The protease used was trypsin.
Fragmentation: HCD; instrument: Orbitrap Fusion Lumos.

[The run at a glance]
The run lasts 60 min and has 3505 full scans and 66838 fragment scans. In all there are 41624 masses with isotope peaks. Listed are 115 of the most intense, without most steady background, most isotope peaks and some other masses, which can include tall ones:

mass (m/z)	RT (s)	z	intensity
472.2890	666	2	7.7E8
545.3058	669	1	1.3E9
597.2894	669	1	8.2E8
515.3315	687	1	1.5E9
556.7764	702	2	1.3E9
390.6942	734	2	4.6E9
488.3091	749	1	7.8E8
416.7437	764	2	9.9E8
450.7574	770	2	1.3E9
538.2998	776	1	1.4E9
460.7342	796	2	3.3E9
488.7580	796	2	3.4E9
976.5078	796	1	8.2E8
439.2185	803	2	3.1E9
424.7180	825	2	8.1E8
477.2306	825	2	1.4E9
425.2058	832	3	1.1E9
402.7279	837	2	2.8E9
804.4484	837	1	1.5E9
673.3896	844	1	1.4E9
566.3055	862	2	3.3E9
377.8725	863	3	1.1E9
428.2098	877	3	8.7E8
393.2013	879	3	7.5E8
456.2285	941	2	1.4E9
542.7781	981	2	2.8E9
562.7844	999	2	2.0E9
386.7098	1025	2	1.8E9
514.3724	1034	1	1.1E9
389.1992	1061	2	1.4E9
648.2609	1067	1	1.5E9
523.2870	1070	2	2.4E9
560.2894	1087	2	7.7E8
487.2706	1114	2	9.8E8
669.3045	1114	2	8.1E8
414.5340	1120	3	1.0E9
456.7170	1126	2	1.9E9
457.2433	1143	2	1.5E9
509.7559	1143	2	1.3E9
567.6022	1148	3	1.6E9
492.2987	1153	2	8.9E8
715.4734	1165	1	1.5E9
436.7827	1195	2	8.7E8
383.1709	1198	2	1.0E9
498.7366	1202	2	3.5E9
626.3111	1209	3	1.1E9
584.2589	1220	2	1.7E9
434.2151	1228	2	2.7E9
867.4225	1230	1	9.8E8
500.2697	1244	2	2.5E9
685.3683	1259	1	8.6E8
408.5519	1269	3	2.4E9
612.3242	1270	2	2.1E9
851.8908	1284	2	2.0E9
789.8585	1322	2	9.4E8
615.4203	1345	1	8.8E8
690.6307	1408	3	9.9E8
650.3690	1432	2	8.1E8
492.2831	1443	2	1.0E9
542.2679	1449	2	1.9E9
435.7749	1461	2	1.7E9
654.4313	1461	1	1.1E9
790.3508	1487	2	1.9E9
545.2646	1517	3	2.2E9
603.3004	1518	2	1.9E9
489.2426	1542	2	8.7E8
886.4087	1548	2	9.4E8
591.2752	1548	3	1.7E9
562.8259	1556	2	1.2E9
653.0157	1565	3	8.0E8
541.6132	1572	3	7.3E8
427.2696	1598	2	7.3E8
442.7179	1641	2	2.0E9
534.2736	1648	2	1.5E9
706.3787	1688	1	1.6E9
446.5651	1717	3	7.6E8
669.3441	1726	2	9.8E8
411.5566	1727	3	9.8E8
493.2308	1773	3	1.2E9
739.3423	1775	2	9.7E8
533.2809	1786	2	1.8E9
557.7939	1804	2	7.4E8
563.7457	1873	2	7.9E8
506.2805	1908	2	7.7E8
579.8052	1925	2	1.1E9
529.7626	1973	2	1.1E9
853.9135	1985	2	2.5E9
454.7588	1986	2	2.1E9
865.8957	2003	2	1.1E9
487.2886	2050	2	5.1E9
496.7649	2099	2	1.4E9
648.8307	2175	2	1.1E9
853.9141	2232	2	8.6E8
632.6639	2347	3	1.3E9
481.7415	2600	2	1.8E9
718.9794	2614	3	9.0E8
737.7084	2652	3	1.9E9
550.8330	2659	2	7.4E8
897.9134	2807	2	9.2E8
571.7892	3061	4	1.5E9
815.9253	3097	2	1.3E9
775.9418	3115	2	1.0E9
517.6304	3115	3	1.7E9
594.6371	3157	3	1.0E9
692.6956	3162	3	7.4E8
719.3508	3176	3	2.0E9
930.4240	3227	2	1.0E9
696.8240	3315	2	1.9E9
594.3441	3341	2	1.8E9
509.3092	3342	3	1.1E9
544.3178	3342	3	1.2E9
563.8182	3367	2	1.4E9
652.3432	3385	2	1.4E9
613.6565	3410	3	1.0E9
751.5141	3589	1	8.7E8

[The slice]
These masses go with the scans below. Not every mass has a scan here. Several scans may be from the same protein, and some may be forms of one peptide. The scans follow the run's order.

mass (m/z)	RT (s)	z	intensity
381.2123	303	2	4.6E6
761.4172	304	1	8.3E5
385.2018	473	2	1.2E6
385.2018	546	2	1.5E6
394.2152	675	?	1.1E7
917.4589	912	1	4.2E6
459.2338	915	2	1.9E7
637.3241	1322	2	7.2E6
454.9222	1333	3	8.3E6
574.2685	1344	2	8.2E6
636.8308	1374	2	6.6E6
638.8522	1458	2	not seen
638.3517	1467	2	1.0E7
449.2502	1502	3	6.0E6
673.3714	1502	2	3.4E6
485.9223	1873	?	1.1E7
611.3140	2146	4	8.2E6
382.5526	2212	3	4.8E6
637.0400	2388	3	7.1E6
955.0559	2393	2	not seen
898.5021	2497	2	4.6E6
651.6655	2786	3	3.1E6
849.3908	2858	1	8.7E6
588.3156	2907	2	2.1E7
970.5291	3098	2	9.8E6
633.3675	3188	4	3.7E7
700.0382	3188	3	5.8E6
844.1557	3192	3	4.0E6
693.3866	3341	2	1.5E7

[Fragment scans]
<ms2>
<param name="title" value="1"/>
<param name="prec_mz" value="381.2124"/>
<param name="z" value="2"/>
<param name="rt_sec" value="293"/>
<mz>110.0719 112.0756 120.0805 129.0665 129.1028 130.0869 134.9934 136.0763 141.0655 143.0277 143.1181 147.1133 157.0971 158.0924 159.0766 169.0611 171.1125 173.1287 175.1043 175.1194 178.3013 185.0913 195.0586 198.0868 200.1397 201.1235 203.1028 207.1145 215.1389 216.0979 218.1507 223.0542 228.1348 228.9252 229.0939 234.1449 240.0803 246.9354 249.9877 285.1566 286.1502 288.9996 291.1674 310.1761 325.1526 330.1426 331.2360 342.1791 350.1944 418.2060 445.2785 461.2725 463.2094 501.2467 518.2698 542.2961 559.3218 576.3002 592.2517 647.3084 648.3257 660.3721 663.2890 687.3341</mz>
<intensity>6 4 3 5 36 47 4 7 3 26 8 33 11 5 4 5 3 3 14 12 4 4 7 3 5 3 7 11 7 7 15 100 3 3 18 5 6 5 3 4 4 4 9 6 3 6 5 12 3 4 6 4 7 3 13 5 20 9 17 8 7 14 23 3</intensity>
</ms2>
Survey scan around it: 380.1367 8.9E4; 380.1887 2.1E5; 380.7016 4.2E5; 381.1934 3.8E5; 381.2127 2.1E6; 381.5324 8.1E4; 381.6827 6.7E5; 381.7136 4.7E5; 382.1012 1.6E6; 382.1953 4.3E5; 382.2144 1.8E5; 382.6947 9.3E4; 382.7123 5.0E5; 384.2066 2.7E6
First choice: TTNNLAK
Assignment confidence: 0.99
Annotated peaks: y1-H2O 129.1028, y1-NH3 130.0869, y1 147.1133, b2-H2O 185.0913, y2-H2O 200.1397, y2-NH3 201.1235, b2 203.1028, y2 218.1507, int TNN 330.1426, y3 331.2360, int NNL 342.1791, y4 445.2785, y5-NH3 542.2961, y5 559.3218, y6 660.3721

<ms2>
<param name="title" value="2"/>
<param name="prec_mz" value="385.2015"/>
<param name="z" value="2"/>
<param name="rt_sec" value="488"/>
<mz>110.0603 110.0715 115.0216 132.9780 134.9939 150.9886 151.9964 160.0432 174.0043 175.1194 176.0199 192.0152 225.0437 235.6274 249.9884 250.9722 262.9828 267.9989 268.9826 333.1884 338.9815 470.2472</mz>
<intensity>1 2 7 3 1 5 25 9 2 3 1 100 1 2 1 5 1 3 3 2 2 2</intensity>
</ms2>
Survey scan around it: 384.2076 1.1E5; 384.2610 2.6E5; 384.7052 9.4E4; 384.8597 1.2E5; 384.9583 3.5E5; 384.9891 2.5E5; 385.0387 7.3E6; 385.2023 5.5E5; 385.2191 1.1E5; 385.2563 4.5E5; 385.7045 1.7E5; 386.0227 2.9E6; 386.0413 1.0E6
First choice: ADLHGTR
Assignment confidence: 0.90
Annotated peaks: H immonium 110.0715, y1 175.1194, y4²⁺ 235.6274, y3 333.1884, y4 470.2472

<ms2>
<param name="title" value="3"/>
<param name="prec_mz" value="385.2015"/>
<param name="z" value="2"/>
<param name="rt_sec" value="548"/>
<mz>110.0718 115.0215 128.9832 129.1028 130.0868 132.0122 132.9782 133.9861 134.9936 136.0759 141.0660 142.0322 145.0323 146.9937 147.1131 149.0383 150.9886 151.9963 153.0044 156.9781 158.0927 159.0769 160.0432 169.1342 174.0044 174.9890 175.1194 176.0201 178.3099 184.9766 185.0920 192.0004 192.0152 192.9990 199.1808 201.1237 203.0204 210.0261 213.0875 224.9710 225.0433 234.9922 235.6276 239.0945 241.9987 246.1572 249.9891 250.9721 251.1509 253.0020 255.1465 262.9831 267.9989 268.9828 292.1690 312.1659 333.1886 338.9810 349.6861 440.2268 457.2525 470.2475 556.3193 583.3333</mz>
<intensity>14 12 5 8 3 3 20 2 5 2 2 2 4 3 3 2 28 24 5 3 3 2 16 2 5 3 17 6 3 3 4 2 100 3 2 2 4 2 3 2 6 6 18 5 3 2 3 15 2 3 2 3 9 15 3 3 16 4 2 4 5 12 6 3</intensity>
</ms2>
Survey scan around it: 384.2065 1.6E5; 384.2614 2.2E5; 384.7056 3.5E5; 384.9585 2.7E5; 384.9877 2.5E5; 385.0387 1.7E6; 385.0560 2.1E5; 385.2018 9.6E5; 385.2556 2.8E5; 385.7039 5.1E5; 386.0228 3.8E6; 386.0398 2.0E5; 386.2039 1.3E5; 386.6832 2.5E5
Same precursor as scan 2. Recurring here: that scan's y1, y3, y4 and y4²⁺.
First choice: ADLHGTR
Assignment confidence: 0.95
Annotated peaks: H immonium 110.0718, y1-NH3 158.0927, a2 159.0769, y1 175.1194, y4²⁺ 235.6276, y5²⁺ 292.1690, y3 333.1886, y6²⁺ 349.6861, y4 470.2475, y5 583.3333

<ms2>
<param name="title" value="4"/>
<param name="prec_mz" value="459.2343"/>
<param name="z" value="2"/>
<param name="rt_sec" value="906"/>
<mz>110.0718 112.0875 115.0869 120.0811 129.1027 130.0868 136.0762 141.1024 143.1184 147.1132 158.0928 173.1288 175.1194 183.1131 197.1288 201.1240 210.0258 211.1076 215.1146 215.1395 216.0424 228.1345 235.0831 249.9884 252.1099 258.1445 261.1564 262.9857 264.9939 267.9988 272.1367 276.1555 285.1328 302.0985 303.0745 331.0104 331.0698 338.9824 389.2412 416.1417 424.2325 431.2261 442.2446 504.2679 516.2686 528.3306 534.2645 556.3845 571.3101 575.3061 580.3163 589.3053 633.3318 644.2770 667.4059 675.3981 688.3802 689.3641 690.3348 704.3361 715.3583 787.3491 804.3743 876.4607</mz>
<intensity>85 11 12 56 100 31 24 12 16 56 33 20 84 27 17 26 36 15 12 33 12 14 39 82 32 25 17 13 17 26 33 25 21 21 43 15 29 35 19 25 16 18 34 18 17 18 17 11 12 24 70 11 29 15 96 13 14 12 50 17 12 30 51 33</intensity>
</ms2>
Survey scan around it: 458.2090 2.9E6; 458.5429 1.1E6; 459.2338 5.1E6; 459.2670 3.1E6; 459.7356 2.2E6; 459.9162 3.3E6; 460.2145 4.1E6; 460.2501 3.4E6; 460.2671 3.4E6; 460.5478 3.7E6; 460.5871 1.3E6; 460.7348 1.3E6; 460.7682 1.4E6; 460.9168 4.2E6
First choice: LNDADIEK
Assignment confidence: 0.99
Annotated peaks: y1-H2O 129.1027, y1-NH3 130.0868, y1 147.1132, b2-NH3 211.1076, b2 228.1345, y2-H2O 258.1445, y2 276.1555, y3 389.2412, y4 504.2679, y5 575.3061, y6 690.3348, y7-NH3 787.3491, y7 804.3743

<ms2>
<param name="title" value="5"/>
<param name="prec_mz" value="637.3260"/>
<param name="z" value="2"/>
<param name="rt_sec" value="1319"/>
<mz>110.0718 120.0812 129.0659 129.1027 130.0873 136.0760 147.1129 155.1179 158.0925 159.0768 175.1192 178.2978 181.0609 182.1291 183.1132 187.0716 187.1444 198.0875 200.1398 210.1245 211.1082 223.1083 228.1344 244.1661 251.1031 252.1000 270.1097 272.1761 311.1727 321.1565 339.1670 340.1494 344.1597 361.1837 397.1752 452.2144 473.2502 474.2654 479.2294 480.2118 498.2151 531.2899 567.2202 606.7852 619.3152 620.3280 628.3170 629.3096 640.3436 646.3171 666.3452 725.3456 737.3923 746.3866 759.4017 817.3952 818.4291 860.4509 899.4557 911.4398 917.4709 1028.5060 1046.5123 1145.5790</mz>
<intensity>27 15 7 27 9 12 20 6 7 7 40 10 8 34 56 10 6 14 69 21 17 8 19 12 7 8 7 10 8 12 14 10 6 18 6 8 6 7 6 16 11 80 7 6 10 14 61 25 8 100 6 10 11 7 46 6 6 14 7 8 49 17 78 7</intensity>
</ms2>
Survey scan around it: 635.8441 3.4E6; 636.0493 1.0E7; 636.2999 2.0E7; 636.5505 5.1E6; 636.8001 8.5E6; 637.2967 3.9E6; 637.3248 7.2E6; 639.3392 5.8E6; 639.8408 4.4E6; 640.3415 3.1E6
First choice: QVEGTLN(deam)GIGER
Assignment confidence: 0.99
Annotated peaks: y1-NH3 158.0925, int GT 159.0768, y1 175.1192, int EG 187.0716, a2 200.1398, b2-H2O 210.1245, b2-NH3 211.1082, b2 228.1344, b3-H2O 339.1670, b3-NH3 340.1494, y3-NH3 344.1597, y3 361.1837, b4-NH3 397.1752, y4 474.2654, b5-NH3 498.2151, y5 531.2899, precursor-H2O²⁺ 628.3170, y6 646.3171, b7-H2O 725.3456, y7 759.4017, y8 860.4509, y9-H2O 899.4557, y9 917.4709, y10-H2O 1028.5060, y10 1046.5123, y11 1145.5790

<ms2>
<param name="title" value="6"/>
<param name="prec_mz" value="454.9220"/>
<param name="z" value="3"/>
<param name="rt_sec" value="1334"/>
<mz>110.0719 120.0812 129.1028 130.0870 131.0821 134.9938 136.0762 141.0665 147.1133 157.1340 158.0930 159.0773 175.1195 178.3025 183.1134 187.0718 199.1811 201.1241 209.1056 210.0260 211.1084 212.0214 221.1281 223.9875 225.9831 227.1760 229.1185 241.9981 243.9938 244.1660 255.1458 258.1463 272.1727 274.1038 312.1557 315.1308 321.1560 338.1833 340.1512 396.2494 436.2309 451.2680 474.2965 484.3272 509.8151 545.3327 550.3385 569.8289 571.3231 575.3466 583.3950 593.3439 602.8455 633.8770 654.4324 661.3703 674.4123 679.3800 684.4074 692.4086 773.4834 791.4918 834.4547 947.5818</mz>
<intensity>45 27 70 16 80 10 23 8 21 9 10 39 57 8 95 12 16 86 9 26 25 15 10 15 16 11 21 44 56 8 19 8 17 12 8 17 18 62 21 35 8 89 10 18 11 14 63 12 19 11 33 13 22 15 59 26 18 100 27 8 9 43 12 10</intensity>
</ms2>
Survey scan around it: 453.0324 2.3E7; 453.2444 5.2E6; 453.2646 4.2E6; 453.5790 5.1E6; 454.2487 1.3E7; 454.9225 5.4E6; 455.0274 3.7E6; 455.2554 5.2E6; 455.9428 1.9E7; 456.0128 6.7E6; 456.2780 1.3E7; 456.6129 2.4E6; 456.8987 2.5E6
First choice: SADAAGVHAVIVPR
Assignment confidence: 0.99
Annotated peaks: H immonium 110.0719, a2 131.0821, b2-H2O 141.0665, y1-NH3 158.0930, b2 159.0773, y1 175.1195, y2-NH3 255.1458, y2 272.1727, b3 274.1038, int DAAG 315.1308, y7²⁺ 396.2494, y9²⁺ 474.2965, y4 484.3272, y10²⁺ 509.8151, y11²⁺ 545.3327, y5 583.3950, y12²⁺ 602.8455, y6 654.4324, y7 791.4918, y9 947.5818

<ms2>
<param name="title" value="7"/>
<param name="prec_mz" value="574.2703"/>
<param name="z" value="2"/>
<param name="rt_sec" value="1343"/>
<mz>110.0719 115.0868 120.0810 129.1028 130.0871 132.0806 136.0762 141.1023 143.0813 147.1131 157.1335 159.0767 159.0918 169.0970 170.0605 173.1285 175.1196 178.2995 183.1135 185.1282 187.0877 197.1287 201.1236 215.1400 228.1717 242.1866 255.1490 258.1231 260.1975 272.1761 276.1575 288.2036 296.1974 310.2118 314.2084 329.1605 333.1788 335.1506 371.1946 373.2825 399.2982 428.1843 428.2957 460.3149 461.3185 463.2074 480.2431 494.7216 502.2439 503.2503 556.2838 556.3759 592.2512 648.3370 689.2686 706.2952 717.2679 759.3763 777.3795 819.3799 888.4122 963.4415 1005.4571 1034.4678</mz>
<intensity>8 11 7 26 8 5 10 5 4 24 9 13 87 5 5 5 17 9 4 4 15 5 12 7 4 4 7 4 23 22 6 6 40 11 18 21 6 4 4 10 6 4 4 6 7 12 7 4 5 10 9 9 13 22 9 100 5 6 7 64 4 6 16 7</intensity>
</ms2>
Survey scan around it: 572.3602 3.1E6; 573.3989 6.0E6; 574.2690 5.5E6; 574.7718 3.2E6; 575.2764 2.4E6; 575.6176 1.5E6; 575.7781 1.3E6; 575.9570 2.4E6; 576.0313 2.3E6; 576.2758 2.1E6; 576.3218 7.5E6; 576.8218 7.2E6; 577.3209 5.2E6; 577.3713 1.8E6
First choice: AAWINEQC(cam)R
Assignment confidence: 0.99
Annotated peaks: a2 115.0868, b2 143.0813, W immonium 159.0918, y1 175.1196, int AW 258.1231, b3 329.1605, y2 335.1506, y3 463.2074, y7-NH3²⁺ 494.7216, b5 556.2838, y4 592.2512, y5-NH3 689.2686, y5 706.2952, y6 819.3799, y7 1005.4571

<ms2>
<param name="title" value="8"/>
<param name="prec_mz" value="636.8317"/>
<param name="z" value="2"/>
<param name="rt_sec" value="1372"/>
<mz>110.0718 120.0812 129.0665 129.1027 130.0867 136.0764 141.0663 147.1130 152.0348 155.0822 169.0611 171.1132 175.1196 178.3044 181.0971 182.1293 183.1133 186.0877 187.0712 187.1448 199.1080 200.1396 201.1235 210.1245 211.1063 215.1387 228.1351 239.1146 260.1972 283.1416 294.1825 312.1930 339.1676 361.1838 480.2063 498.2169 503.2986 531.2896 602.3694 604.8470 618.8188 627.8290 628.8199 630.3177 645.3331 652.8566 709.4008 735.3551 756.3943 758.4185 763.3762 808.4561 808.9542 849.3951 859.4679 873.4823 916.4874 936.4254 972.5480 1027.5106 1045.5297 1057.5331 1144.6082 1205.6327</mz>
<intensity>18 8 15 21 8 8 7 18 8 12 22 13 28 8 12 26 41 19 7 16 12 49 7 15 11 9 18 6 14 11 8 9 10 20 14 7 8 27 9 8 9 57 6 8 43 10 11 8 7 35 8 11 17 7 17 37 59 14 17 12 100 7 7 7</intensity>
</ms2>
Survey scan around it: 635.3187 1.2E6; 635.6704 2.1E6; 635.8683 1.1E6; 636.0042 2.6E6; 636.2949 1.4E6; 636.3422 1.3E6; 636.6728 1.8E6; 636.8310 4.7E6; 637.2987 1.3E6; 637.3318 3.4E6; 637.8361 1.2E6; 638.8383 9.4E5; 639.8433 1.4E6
Compared with scan 5, this peptide measures about 0.99 Da lighter. The peaks in common include scan 5's b2, y1, y3 and y5. Shifted by that mass: that scan's y6 to 645.3331, y7 to 758.4185, y8 to 859.4679, y9 to 916.4874, y10 to 1045.5297.
First choice: QVEGTLNGIGER
Assignment confidence: 0.99
Annotated peaks: int EG-H2O 169.0611, int GI 171.1132, y1 175.1196, int EG 187.0712, int TL-CO 187.1448, a2 200.1396, b2-H2O 210.1245, b2-NH3 211.1063, int TL 215.1387, b2 228.1351, b3-H2O 339.1676, y3 361.1838, b5-NH3 498.2169, y5 531.2896, precursor-H2O²⁺ 627.8290, y6 645.3331, y7 758.4185, y8 859.4679, y9 916.4874, y10-H2O 1027.5106, y10 1045.5297, y11 1144.6082

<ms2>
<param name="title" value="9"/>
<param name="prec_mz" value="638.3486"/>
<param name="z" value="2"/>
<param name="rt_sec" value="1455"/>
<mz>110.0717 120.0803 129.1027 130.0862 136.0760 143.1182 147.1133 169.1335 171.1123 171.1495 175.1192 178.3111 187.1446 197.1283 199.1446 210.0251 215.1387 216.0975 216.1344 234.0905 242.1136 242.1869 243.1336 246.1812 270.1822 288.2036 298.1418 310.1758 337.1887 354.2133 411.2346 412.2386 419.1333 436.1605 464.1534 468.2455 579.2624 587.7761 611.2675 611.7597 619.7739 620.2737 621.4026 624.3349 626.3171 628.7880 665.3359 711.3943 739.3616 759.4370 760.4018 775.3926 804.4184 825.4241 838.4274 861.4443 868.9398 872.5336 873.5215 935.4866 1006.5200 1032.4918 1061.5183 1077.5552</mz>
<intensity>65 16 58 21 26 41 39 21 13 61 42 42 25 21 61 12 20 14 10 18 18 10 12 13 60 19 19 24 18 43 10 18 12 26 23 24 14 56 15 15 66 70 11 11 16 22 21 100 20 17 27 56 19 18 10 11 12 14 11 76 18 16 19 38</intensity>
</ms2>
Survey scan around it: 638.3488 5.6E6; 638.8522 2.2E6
First choice: VVAAPVDTNVYK
Assignment confidence: 0.90
Annotated peaks: y1-H2O 129.1027, y1-NH3 130.0862, Y immonium 136.0760, y1 147.1133, a2 171.1495, b2 199.1446, a3 242.1869, b3 270.1822, y2 310.1758, y8²⁺ 468.2455, y5 624.3349, int PVDTNV 626.3171, y6 739.3616, y7 838.4274, y8 935.4866, y9 1006.5200, y10 1077.5552

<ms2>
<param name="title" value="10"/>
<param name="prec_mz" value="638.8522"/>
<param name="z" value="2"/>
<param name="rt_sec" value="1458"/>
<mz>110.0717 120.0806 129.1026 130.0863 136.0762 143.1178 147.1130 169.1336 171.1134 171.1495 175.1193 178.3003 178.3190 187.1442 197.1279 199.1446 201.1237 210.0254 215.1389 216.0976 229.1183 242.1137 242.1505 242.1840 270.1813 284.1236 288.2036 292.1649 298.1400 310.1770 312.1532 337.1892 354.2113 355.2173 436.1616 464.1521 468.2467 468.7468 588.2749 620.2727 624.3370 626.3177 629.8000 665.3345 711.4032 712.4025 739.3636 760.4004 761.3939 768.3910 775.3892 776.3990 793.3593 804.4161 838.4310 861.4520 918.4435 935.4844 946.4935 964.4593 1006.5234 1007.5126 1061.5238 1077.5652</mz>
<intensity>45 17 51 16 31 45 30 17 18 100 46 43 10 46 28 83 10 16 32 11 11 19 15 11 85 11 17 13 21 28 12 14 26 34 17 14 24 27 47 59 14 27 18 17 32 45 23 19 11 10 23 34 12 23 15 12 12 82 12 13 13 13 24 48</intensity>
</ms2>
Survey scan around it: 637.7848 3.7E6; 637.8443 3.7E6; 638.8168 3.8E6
First choice: VVAAPVDTNVYK with an M+1 precursor
Assignment confidence: 0.99
Annotated peaks: y1-H2O 129.1026, y1-NH3 130.0863, Y immonium 136.0762, y1 147.1130, a2 171.1495, b2 199.1446, int VAA 242.1505, a3 242.1840, b3 270.1813, y2-H2O 292.1649, y2 310.1770, y8²⁺ 468.2467, y8²⁺+i 468.7468, y5 624.3370, int PVDTNV 626.3177, y6 739.3636, y7 838.4310, y8 935.4844, y9 1006.5234, y10 1077.5652

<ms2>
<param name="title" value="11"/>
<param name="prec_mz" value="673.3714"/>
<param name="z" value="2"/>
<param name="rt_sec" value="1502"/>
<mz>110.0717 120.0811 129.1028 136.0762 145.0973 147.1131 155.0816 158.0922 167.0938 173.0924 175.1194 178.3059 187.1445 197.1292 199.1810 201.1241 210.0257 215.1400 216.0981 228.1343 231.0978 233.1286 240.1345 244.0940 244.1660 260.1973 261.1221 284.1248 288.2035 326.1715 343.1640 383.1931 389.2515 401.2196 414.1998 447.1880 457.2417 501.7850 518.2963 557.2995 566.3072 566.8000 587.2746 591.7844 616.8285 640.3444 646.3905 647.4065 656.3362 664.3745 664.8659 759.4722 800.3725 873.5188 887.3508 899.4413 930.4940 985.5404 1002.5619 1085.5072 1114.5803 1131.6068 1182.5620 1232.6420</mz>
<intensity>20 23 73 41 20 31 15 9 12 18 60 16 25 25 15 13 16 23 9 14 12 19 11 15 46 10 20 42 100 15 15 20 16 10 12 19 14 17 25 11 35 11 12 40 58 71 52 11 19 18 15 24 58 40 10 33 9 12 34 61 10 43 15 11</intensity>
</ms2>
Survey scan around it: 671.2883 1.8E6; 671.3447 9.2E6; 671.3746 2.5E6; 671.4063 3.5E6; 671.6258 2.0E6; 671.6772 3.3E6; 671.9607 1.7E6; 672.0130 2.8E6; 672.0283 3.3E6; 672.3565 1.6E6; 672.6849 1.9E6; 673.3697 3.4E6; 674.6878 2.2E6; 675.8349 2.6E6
First choice: LTEENIKETLR
Assignment confidence: 0.99
Annotated peaks: y1-NH3 158.0922, y1 175.1194, a2 187.1445, b2-H2O 197.1292, b2 215.1400, int EN-CO 216.0981, int NI 228.1343, int TE 231.0978, int EN 244.0940, y2 288.2035, b3-H2O 326.1715, y3 389.2515, y8²⁺ 501.7850, y4 518.2963, y9-H2O²⁺ 557.2995, y9²⁺ 566.3072, b5 587.2746, y10²⁺ 616.8285, y5 646.3905, precursor-H2O²⁺ 664.3745, precursor-NH3²⁺ 664.8659, y6 759.4722, y7 873.5188, y8-NH3 985.5404, y8 1002.5619, y9-NH3 1114.5803, y9 1131.6068, y10 1232.6420

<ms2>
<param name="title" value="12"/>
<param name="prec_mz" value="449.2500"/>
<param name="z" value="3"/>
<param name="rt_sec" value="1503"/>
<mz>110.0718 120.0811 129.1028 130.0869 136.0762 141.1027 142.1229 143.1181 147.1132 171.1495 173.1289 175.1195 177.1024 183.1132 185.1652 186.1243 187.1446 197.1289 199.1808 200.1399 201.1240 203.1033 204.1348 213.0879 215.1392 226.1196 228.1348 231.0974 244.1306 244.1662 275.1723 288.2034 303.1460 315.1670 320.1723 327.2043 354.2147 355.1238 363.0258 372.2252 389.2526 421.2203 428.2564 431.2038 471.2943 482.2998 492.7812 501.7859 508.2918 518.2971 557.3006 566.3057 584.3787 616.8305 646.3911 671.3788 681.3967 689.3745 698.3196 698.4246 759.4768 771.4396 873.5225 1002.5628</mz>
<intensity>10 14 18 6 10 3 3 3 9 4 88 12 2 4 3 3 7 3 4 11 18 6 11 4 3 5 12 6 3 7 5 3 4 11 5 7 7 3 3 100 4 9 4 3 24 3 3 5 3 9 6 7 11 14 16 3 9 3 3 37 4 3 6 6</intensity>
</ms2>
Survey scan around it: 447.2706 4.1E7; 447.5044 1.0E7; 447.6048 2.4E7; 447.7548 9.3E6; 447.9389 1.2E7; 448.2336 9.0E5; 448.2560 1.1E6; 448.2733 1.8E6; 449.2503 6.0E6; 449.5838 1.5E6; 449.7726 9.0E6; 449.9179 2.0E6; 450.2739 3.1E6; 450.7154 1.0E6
The same neutral mass as scan 11, in a different charge state and at about the same time. Shared peaks include that scan's y4, y5, y6, y7, y8, y8²⁺, y9²⁺ and y10²⁺.
First choice: LTEENIKETLR
Assignment confidence: 0.99
Annotated peaks: y1 175.1195, y3-H2O²⁺ 186.1243, a2 187.1446, b2-H2O 197.1289, b2 215.1392, y2 288.2034, y3-NH3 372.2252, y3 389.2526, y7-H2O²⁺ 428.2564, y8-H2O²⁺ 492.7812, y8²⁺ 501.7859, y4 518.2971, y9-H2O²⁺ 557.3006, y9²⁺ 566.3057, y10²⁺ 616.8305, y5 646.3911, y6 759.4768, y7 873.5225, y8 1002.5628

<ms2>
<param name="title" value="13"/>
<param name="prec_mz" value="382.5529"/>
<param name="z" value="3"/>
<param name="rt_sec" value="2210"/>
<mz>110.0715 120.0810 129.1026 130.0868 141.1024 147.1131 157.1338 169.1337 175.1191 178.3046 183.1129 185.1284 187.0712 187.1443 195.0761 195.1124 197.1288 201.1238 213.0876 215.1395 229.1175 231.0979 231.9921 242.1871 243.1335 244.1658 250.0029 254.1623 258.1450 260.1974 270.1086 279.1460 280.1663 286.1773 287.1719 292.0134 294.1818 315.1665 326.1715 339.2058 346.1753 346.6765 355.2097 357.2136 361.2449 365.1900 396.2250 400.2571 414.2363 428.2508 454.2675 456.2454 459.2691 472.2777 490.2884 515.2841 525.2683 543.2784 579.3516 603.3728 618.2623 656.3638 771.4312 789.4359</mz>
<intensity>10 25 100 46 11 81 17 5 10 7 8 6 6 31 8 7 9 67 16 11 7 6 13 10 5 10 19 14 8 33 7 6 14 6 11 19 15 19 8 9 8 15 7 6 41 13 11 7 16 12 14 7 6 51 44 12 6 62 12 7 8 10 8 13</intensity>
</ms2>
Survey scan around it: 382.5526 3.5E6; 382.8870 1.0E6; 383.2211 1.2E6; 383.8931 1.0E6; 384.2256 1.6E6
First choice: DLKGEIETLK
Assignment confidence: 0.99
Annotated peaks: y1-H2O 129.1026, y1-NH3 130.0868, y1 147.1131, int GE 187.0712, int TL-CO 187.1443, int TL-H2O 197.1288, a2 201.1238, int ET-H2O 213.0876, int TL 215.1395, b2 229.1175, int ET 231.0979, y2-H2O 242.1871, int EI 243.1335, y2 260.1974, int KGE 315.1665, b3-H2O 339.2058, b3 357.2136, y3 361.2449, b4-H2O 396.2250, b4 414.2363, int LKGE 428.2508, y8²⁺ 459.2691, y4-H2O 472.2777, y4 490.2884, a5 515.2841, b5-H2O 525.2683, b5 543.2784, y5 603.3728, b6 656.3638, y7-H2O 771.4312, y7 789.4359

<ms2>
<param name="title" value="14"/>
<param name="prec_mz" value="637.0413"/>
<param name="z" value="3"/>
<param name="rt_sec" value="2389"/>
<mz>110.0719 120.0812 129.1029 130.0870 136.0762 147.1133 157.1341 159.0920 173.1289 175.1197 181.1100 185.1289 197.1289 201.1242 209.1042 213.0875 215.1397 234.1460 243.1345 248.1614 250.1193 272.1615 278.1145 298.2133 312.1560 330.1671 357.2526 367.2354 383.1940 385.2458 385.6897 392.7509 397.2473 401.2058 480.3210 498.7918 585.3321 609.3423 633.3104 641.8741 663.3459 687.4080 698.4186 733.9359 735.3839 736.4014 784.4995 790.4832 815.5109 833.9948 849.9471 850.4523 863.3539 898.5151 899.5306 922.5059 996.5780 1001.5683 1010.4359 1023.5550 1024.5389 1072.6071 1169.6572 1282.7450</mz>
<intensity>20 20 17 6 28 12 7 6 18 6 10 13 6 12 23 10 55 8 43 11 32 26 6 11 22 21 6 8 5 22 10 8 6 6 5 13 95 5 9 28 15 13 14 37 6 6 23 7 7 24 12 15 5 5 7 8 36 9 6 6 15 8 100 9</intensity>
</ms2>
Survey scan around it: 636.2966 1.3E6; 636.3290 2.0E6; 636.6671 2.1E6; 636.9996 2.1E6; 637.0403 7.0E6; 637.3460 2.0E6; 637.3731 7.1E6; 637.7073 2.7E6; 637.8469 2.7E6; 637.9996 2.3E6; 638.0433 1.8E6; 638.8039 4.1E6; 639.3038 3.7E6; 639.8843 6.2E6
First choice: LESIALLPAGDKGPLSVTK
Assignment confidence: 0.99
Annotated peaks: y1-H2O 129.1029, y1-NH3 130.0870, y1 147.1133, int IA-CO 157.1341, int SI-CO 173.1289, int IA 185.1289, int SI 201.1242, a2 215.1397, b2 243.1345, y2 248.1614, int SIA 272.1615, int IAL 298.2133, b3-H2O 312.1560, b3 330.1671, int SIAL 385.2458, int PLSV 397.2473, int ESIA 401.2058, y12²⁺ 585.3321, y13²⁺ 641.8741, y14²⁺ 698.4186, y15²⁺ 733.9359, y16²⁺ 790.4832, y17²⁺ 833.9948, y18²⁺ 898.5151, y10 1001.5683, y11 1072.6071, y12 1169.6572, y13 1282.7450

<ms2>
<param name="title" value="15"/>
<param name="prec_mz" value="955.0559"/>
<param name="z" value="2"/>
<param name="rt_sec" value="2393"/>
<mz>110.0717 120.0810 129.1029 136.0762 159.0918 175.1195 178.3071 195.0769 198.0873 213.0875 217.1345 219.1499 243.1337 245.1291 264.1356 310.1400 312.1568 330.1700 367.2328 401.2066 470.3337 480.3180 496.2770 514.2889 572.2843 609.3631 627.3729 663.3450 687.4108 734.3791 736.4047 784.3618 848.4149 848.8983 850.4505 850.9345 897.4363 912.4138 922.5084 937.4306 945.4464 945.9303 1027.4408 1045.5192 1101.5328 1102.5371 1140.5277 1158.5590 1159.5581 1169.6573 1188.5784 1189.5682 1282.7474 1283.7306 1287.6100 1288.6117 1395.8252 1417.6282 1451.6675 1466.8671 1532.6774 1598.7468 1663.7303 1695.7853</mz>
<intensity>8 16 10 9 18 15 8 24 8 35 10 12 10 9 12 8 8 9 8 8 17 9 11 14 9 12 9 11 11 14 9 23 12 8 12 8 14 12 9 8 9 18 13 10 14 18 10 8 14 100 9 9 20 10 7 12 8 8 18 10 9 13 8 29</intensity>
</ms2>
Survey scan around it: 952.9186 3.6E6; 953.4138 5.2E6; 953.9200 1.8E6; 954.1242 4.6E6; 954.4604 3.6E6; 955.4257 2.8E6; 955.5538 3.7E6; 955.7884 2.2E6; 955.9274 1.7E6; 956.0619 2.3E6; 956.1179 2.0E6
The same neutral mass as scan 14, at another charge and at about the same time. Recurring here: that scan's b2, b3, y12 and y13.
First choice: LESIALLPAGDKGPLSVTK
Assignment confidence: 0.90
Annotated peaks: y1-H2O 129.1029, b2 243.1337, b3-H2O 312.1568, b3 330.1700, int ESIA 401.2066, b5-H2O 496.2770, b5 514.2889, b6-H2O 609.3631, b6 627.3729, y12 1169.6573, y13 1282.7474, y14 1395.8252, y15 1466.8671

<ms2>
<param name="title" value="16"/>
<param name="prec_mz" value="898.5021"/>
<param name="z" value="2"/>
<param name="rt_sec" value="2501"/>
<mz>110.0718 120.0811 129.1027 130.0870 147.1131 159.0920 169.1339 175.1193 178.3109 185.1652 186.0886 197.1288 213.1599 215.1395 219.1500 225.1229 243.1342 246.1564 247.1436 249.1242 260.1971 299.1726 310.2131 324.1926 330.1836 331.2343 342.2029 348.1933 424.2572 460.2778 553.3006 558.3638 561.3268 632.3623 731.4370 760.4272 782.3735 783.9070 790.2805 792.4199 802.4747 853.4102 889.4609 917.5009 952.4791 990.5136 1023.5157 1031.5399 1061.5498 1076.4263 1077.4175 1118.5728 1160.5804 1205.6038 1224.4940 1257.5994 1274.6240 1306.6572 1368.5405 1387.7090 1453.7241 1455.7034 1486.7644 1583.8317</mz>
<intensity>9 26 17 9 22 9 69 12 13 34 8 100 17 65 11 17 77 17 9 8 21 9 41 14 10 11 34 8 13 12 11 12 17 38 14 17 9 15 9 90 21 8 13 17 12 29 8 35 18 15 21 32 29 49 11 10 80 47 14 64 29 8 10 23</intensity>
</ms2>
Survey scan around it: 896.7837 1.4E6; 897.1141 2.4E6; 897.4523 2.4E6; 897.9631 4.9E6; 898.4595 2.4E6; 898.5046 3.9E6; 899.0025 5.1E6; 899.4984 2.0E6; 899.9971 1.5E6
First choice: IVPVINENDAVATAEIK
Assignment confidence: 0.90
Annotated peaks: y1-H2O 129.1027, y1-NH3 130.0870, y1 147.1131, a2 185.1652, b2 213.1599, y2 260.1971, b3 310.2131, int PVIN 424.2572, y4 460.2778, int PVINE 553.3006, y5 561.3268, y6 632.3623, y7 731.4370, y15-NH3²⁺ 783.9070, y15²⁺ 792.4199, y8 802.4747, y9 917.5009, y10 1031.5399, y11 1160.5804, y12-NH3 1257.5994, y12 1274.6240, y13 1387.7090, y15 1583.8317

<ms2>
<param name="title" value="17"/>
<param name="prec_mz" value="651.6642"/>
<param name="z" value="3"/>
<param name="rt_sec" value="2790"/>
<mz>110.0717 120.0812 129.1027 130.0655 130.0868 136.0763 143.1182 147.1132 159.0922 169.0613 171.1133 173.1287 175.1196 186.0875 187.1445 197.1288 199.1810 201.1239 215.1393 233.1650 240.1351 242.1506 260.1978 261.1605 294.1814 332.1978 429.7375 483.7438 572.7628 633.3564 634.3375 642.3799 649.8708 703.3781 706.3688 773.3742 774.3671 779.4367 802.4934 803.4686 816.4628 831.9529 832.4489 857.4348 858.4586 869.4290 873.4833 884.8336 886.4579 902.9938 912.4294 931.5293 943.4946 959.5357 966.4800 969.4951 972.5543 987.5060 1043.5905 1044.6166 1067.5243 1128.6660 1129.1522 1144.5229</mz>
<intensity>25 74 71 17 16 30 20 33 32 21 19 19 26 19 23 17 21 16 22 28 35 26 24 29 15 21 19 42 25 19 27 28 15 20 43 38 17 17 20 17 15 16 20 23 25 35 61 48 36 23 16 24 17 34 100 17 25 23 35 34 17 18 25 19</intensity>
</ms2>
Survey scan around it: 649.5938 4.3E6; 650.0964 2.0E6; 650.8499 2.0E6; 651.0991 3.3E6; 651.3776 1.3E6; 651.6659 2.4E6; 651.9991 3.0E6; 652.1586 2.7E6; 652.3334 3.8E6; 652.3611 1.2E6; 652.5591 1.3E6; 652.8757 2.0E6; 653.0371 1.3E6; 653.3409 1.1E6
First choice: FGREPWLTPYTDETLK
Assignment confidence: 0.90
Annotated peaks: F immonium 120.0812, y1-H2O 129.1027, y1-NH3 130.0868, Y immonium 136.0763, y1 147.1132, W immonium 159.0922, y2 260.1978, y8²⁺ 483.7438, y6 706.3688, b6 773.3742, a7 858.4586, y7 869.4290, b7 886.4579, y8 966.4800, b8-H2O 969.4951, b8 987.5060, y9 1067.5243

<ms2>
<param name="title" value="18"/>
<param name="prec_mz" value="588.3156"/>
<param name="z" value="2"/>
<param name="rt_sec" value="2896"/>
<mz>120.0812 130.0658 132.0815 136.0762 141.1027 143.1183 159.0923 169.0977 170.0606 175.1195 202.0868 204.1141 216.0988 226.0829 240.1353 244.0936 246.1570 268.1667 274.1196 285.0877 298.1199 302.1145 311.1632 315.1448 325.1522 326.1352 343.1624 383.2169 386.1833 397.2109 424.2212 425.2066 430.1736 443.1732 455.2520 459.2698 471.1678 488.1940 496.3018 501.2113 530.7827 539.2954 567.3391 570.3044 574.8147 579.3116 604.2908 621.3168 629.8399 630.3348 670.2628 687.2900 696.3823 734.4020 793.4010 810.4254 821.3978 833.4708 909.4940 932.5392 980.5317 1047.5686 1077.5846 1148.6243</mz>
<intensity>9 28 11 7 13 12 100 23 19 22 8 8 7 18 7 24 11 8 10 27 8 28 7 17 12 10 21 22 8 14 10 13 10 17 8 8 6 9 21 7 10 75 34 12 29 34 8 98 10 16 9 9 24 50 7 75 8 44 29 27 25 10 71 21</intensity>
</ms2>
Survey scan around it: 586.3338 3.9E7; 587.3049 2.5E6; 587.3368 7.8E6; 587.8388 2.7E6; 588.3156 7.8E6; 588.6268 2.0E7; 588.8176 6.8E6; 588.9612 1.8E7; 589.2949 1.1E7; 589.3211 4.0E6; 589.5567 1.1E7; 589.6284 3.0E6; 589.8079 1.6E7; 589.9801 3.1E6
First choice: QDVVLPYWR
Assignment confidence: 0.99
Annotated peaks: Y immonium 136.0762, W immonium 159.0923, y1 175.1195, a2 216.0988, b2-H2O 226.0829, b2 244.0936, y4²⁺ 311.1632, b3-H2O 325.1522, b3-NH3 326.1352, b3 343.1624, b4-H2O 424.2212, b4-NH3 425.2066, precursor-H2O²⁺ 579.3116, y4-NH3 604.2908, y4 621.3168, y5 734.4020, y6 833.4708, y7 932.5392, y8 1047.5686
Looks chimeric with: WDWQAPAVNEALHAR [z=3] - y2 246.1570, b2 302.1145, y3 383.2169, b3 488.1940, y4 496.3018, y5 567.3391, b5 687.2900, y6 696.3823, y7 810.4254, y8 909.4940, y9 980.5317, y10 1077.5846, y11 1148.6243

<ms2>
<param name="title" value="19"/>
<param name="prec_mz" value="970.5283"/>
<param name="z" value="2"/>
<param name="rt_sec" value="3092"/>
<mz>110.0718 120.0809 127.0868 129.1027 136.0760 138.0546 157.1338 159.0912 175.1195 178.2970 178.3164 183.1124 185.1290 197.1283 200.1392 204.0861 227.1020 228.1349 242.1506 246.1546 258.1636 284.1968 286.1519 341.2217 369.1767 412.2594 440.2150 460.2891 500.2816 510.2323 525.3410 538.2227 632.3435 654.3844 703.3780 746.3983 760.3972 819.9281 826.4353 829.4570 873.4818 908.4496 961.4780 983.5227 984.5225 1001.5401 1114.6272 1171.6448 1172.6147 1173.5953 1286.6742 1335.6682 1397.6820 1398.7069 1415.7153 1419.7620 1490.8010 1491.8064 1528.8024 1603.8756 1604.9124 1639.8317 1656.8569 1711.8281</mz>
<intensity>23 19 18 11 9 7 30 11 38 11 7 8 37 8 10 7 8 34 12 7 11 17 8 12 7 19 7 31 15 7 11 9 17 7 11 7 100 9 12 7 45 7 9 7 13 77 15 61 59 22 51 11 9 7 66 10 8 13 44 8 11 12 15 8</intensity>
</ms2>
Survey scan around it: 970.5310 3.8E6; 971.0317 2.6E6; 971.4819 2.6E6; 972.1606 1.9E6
First choice: AIVQLEDGIQIGAGDTLAR
Assignment confidence: 0.99
Annotated peaks: a2 157.1338, y1 175.1195, b2 185.1290, int VQ-CO 200.1392, int VQ 228.1349, int QL 242.1506, y2 246.1546, b3 284.1968, int IVQ 341.2217, b4 412.2594, y4 460.2891, b5 525.3410, y6 632.3435, b6 654.3844, y7 703.3780, y8 760.3972, y16-H2O²⁺ 819.9281, b8 826.4353, y9 873.4818, y10-H2O 983.5227, y10-NH3 984.5225, y10 1001.5401, y11 1114.6272, y12 1171.6448, y13 1286.6742, y14 1415.7153, y15 1528.8024, y16-NH3 1639.8317, y16 1656.8569

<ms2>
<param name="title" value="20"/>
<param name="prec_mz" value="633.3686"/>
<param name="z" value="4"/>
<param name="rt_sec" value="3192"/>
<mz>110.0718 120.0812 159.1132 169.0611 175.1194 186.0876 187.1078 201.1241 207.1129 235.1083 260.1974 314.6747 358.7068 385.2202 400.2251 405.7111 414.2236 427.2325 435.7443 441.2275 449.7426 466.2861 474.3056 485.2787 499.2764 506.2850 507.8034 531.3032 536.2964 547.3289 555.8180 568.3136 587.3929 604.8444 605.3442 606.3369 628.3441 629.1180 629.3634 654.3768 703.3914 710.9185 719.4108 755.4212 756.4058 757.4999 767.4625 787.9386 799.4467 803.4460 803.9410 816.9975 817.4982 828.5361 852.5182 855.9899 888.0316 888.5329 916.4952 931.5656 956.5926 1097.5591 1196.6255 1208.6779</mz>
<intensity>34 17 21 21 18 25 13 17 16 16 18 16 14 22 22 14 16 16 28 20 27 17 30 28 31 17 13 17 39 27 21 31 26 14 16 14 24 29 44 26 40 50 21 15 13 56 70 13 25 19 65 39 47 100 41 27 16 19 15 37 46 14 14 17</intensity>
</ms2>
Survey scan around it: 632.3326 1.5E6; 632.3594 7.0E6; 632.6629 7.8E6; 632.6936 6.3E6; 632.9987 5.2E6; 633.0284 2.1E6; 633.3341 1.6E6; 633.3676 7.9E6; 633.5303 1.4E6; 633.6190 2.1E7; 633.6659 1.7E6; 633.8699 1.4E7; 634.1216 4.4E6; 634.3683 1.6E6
First choice: RLDKDQAAVLLVDHQAGLLSLVR
Assignment confidence: 0.99
Annotated peaks: H immonium 110.0718, y1 175.1194, int LS 201.1241, b5²⁺ 314.6747, b3 385.2202, b7-NH3²⁺ 405.7111, b7²⁺ 414.2236, b8-NH3²⁺ 441.2275, b8²⁺ 449.7426, y4 474.3056, b9²⁺ 499.2764, y10²⁺ 547.3289, b10²⁺ 555.8180, b15³⁺ 568.3136, y5 587.3929, y11²⁺ 604.8444, y11²⁺+i 605.3442, b5 628.3441, precursor-NH3⁴⁺ 629.1180, precursor-NH3⁴⁺+i 629.3634, y12²⁺ 654.3768, y13²⁺ 710.9185, b13²⁺ 719.4108, b6 756.4058, y7 757.4999, y14²⁺ 767.4625, b14²⁺ 787.9386, y15²⁺ 816.9975, y15²⁺+i 817.4982, y8 828.5361, y16²⁺ 852.5182, y17²⁺ 888.0316, y17²⁺+i 888.5329, y9 956.5926, y11 1208.6779

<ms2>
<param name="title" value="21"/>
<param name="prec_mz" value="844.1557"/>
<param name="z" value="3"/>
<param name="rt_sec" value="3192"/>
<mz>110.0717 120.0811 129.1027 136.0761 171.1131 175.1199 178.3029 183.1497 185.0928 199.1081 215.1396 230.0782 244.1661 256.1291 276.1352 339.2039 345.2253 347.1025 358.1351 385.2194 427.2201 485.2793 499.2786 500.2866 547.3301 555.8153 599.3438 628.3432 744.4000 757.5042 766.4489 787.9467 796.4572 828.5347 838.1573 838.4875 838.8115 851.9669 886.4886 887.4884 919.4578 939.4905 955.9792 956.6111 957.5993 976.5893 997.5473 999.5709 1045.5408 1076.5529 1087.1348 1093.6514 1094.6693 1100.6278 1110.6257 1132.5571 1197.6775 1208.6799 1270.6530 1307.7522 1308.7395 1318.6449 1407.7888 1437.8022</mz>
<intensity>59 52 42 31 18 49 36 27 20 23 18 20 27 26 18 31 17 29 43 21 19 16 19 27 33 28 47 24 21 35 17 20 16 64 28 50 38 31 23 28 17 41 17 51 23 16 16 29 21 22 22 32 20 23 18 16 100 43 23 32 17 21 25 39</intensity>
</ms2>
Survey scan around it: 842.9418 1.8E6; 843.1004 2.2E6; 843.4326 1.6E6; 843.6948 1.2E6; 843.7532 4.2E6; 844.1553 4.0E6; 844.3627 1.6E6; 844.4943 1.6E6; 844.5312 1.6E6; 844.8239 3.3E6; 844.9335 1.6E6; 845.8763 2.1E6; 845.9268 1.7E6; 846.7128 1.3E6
Same neutral mass as scan 20, at another charge and at about the same time. Shared peaks include scan 20's b9²⁺, b10²⁺, b14²⁺, y1, y7, y8, y10²⁺ and y11.
First choice: RLDKDQAAVLLVDHQAGLLSLVR
Assignment confidence: 0.99
Annotated peaks: H immonium 110.0717, y1 175.1199, b3 385.2194, b9²⁺ 499.2786, y10²⁺ 547.3301, b10²⁺ 555.8153, b5 628.3432, y7 757.5042, b14²⁺ 787.9467, y8 828.5347, precursor-H2O³⁺ 838.1573, precursor-NH3³⁺ 838.4875, b15²⁺ 851.9669, b16²⁺ 887.4884, b9 997.5473, y10 1093.6514, b10 1110.6257, y11 1208.6799, y12 1307.7522, b13 1437.8022

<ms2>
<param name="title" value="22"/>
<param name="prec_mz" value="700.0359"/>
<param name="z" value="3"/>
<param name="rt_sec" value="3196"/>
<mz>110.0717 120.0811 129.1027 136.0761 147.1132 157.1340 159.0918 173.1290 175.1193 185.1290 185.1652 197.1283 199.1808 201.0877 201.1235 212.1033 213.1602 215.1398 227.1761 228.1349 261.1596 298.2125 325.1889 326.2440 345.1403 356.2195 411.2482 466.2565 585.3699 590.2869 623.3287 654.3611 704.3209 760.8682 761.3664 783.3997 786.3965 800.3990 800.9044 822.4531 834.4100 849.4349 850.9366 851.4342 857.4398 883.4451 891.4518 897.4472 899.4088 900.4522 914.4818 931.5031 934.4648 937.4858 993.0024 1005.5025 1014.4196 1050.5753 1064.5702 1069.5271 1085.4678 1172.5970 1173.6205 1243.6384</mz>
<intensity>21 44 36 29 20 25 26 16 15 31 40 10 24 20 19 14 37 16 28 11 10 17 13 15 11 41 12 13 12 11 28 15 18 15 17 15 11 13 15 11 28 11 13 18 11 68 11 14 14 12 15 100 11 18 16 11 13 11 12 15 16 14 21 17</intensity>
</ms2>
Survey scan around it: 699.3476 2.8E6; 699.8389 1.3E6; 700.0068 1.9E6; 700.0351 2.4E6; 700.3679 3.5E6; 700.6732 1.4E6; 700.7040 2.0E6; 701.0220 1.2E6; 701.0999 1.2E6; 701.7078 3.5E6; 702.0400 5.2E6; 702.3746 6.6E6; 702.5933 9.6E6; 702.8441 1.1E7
First choice: VLLVQGSAFNWPYPDHVR
Assignment confidence: 0.90
Annotated peaks: H immonium 110.0717, F immonium 120.0811, Y immonium 136.0761, W immonium 159.0918, y1 175.1193, a2 185.1652, b2 213.1602, b3 326.2440, y3 411.2482, y5 623.3287, y6 786.3965, y7 883.4451, y16-H2O²⁺ 934.4648, y8 1069.5271

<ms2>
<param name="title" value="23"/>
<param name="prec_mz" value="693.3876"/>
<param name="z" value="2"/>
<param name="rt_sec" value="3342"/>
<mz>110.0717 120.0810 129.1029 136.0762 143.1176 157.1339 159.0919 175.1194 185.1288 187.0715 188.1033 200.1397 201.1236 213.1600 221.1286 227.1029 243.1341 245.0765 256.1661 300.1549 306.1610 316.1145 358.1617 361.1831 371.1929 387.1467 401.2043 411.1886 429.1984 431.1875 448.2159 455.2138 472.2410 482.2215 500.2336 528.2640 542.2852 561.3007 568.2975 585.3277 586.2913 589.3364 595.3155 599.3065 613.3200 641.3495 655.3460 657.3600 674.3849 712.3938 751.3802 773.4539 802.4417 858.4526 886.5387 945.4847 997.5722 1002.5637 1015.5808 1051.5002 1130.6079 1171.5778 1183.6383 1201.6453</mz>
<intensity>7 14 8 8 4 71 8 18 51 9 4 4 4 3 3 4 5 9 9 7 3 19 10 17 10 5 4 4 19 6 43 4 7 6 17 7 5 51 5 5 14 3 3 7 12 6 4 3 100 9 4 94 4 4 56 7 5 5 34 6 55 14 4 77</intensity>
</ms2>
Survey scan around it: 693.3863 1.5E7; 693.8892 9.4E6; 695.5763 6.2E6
First choice: ALAN(deam)ELVLLSGER
Assignment confidence: 0.99
Annotated peaks: a2 157.1339, y1 175.1194, b2 185.1288, int AN(deam) 187.0715, int LS 201.1236, int LV 213.1600, int EL 243.1341, int N(deam)E 245.0765, b3 256.1661, int LAN(deam) 300.1549, int AN(deam)E 316.1145, int N(deam)EL 358.1617, y3 361.1831, b4 371.1929, int LAN(deam)E 429.1984, y4-NH3 431.1875, y4 448.2159, a5 472.2410, b5-H2O 482.2215, b5 500.2336, y5 561.3007, a6 585.3277, b6-H2O 595.3155, b6 613.3200, y6-NH3 657.3600, y6 674.3849, b7 712.3938, y7 773.4539, y8 886.5387, y9-H2O 997.5722, y9 1015.5808, y10 1130.6079, y11-H2O 1183.6383, y11 1201.6453

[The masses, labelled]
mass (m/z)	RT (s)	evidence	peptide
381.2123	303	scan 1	TTNNLAK
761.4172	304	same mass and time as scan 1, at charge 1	TTNNLAK
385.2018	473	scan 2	ADLHGTR
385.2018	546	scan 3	ADLHGTR
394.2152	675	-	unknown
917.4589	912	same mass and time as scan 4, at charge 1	LNDADIEK
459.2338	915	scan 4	LNDADIEK
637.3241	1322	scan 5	QVEGTLN(deam)GIGER
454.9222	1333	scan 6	SADAAGVHAVIVPR
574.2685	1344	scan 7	AAWINEQC(cam)R
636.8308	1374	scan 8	QVEGTLNGIGER
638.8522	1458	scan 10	VVAAPVDTNVYK with an M+1 precursor
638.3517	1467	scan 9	VVAAPVDTNVYK
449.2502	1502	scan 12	LTEENIKETLR
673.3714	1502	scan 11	LTEENIKETLR
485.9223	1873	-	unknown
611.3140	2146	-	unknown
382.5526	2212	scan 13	DLKGEIETLK
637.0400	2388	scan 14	LESIALLPAGDKGPLSVTK
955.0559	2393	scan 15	LESIALLPAGDKGPLSVTK
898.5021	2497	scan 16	IVPVINENDAVATAEIK
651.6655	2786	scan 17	FGREPWLTPYTDETLK
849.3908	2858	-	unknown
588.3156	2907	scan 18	QDVVLPYWR
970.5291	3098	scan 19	AIVQLEDGIQIGAGDTLAR
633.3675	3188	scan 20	RLDKDQAAVLLVDHQAGLLSLVR
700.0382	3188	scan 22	VLLVQGSAFNWPYPDHVR
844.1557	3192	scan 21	RLDKDQAAVLLVDHQAGLLSLVR
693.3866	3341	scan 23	ALAN(deam)ELVLLSGER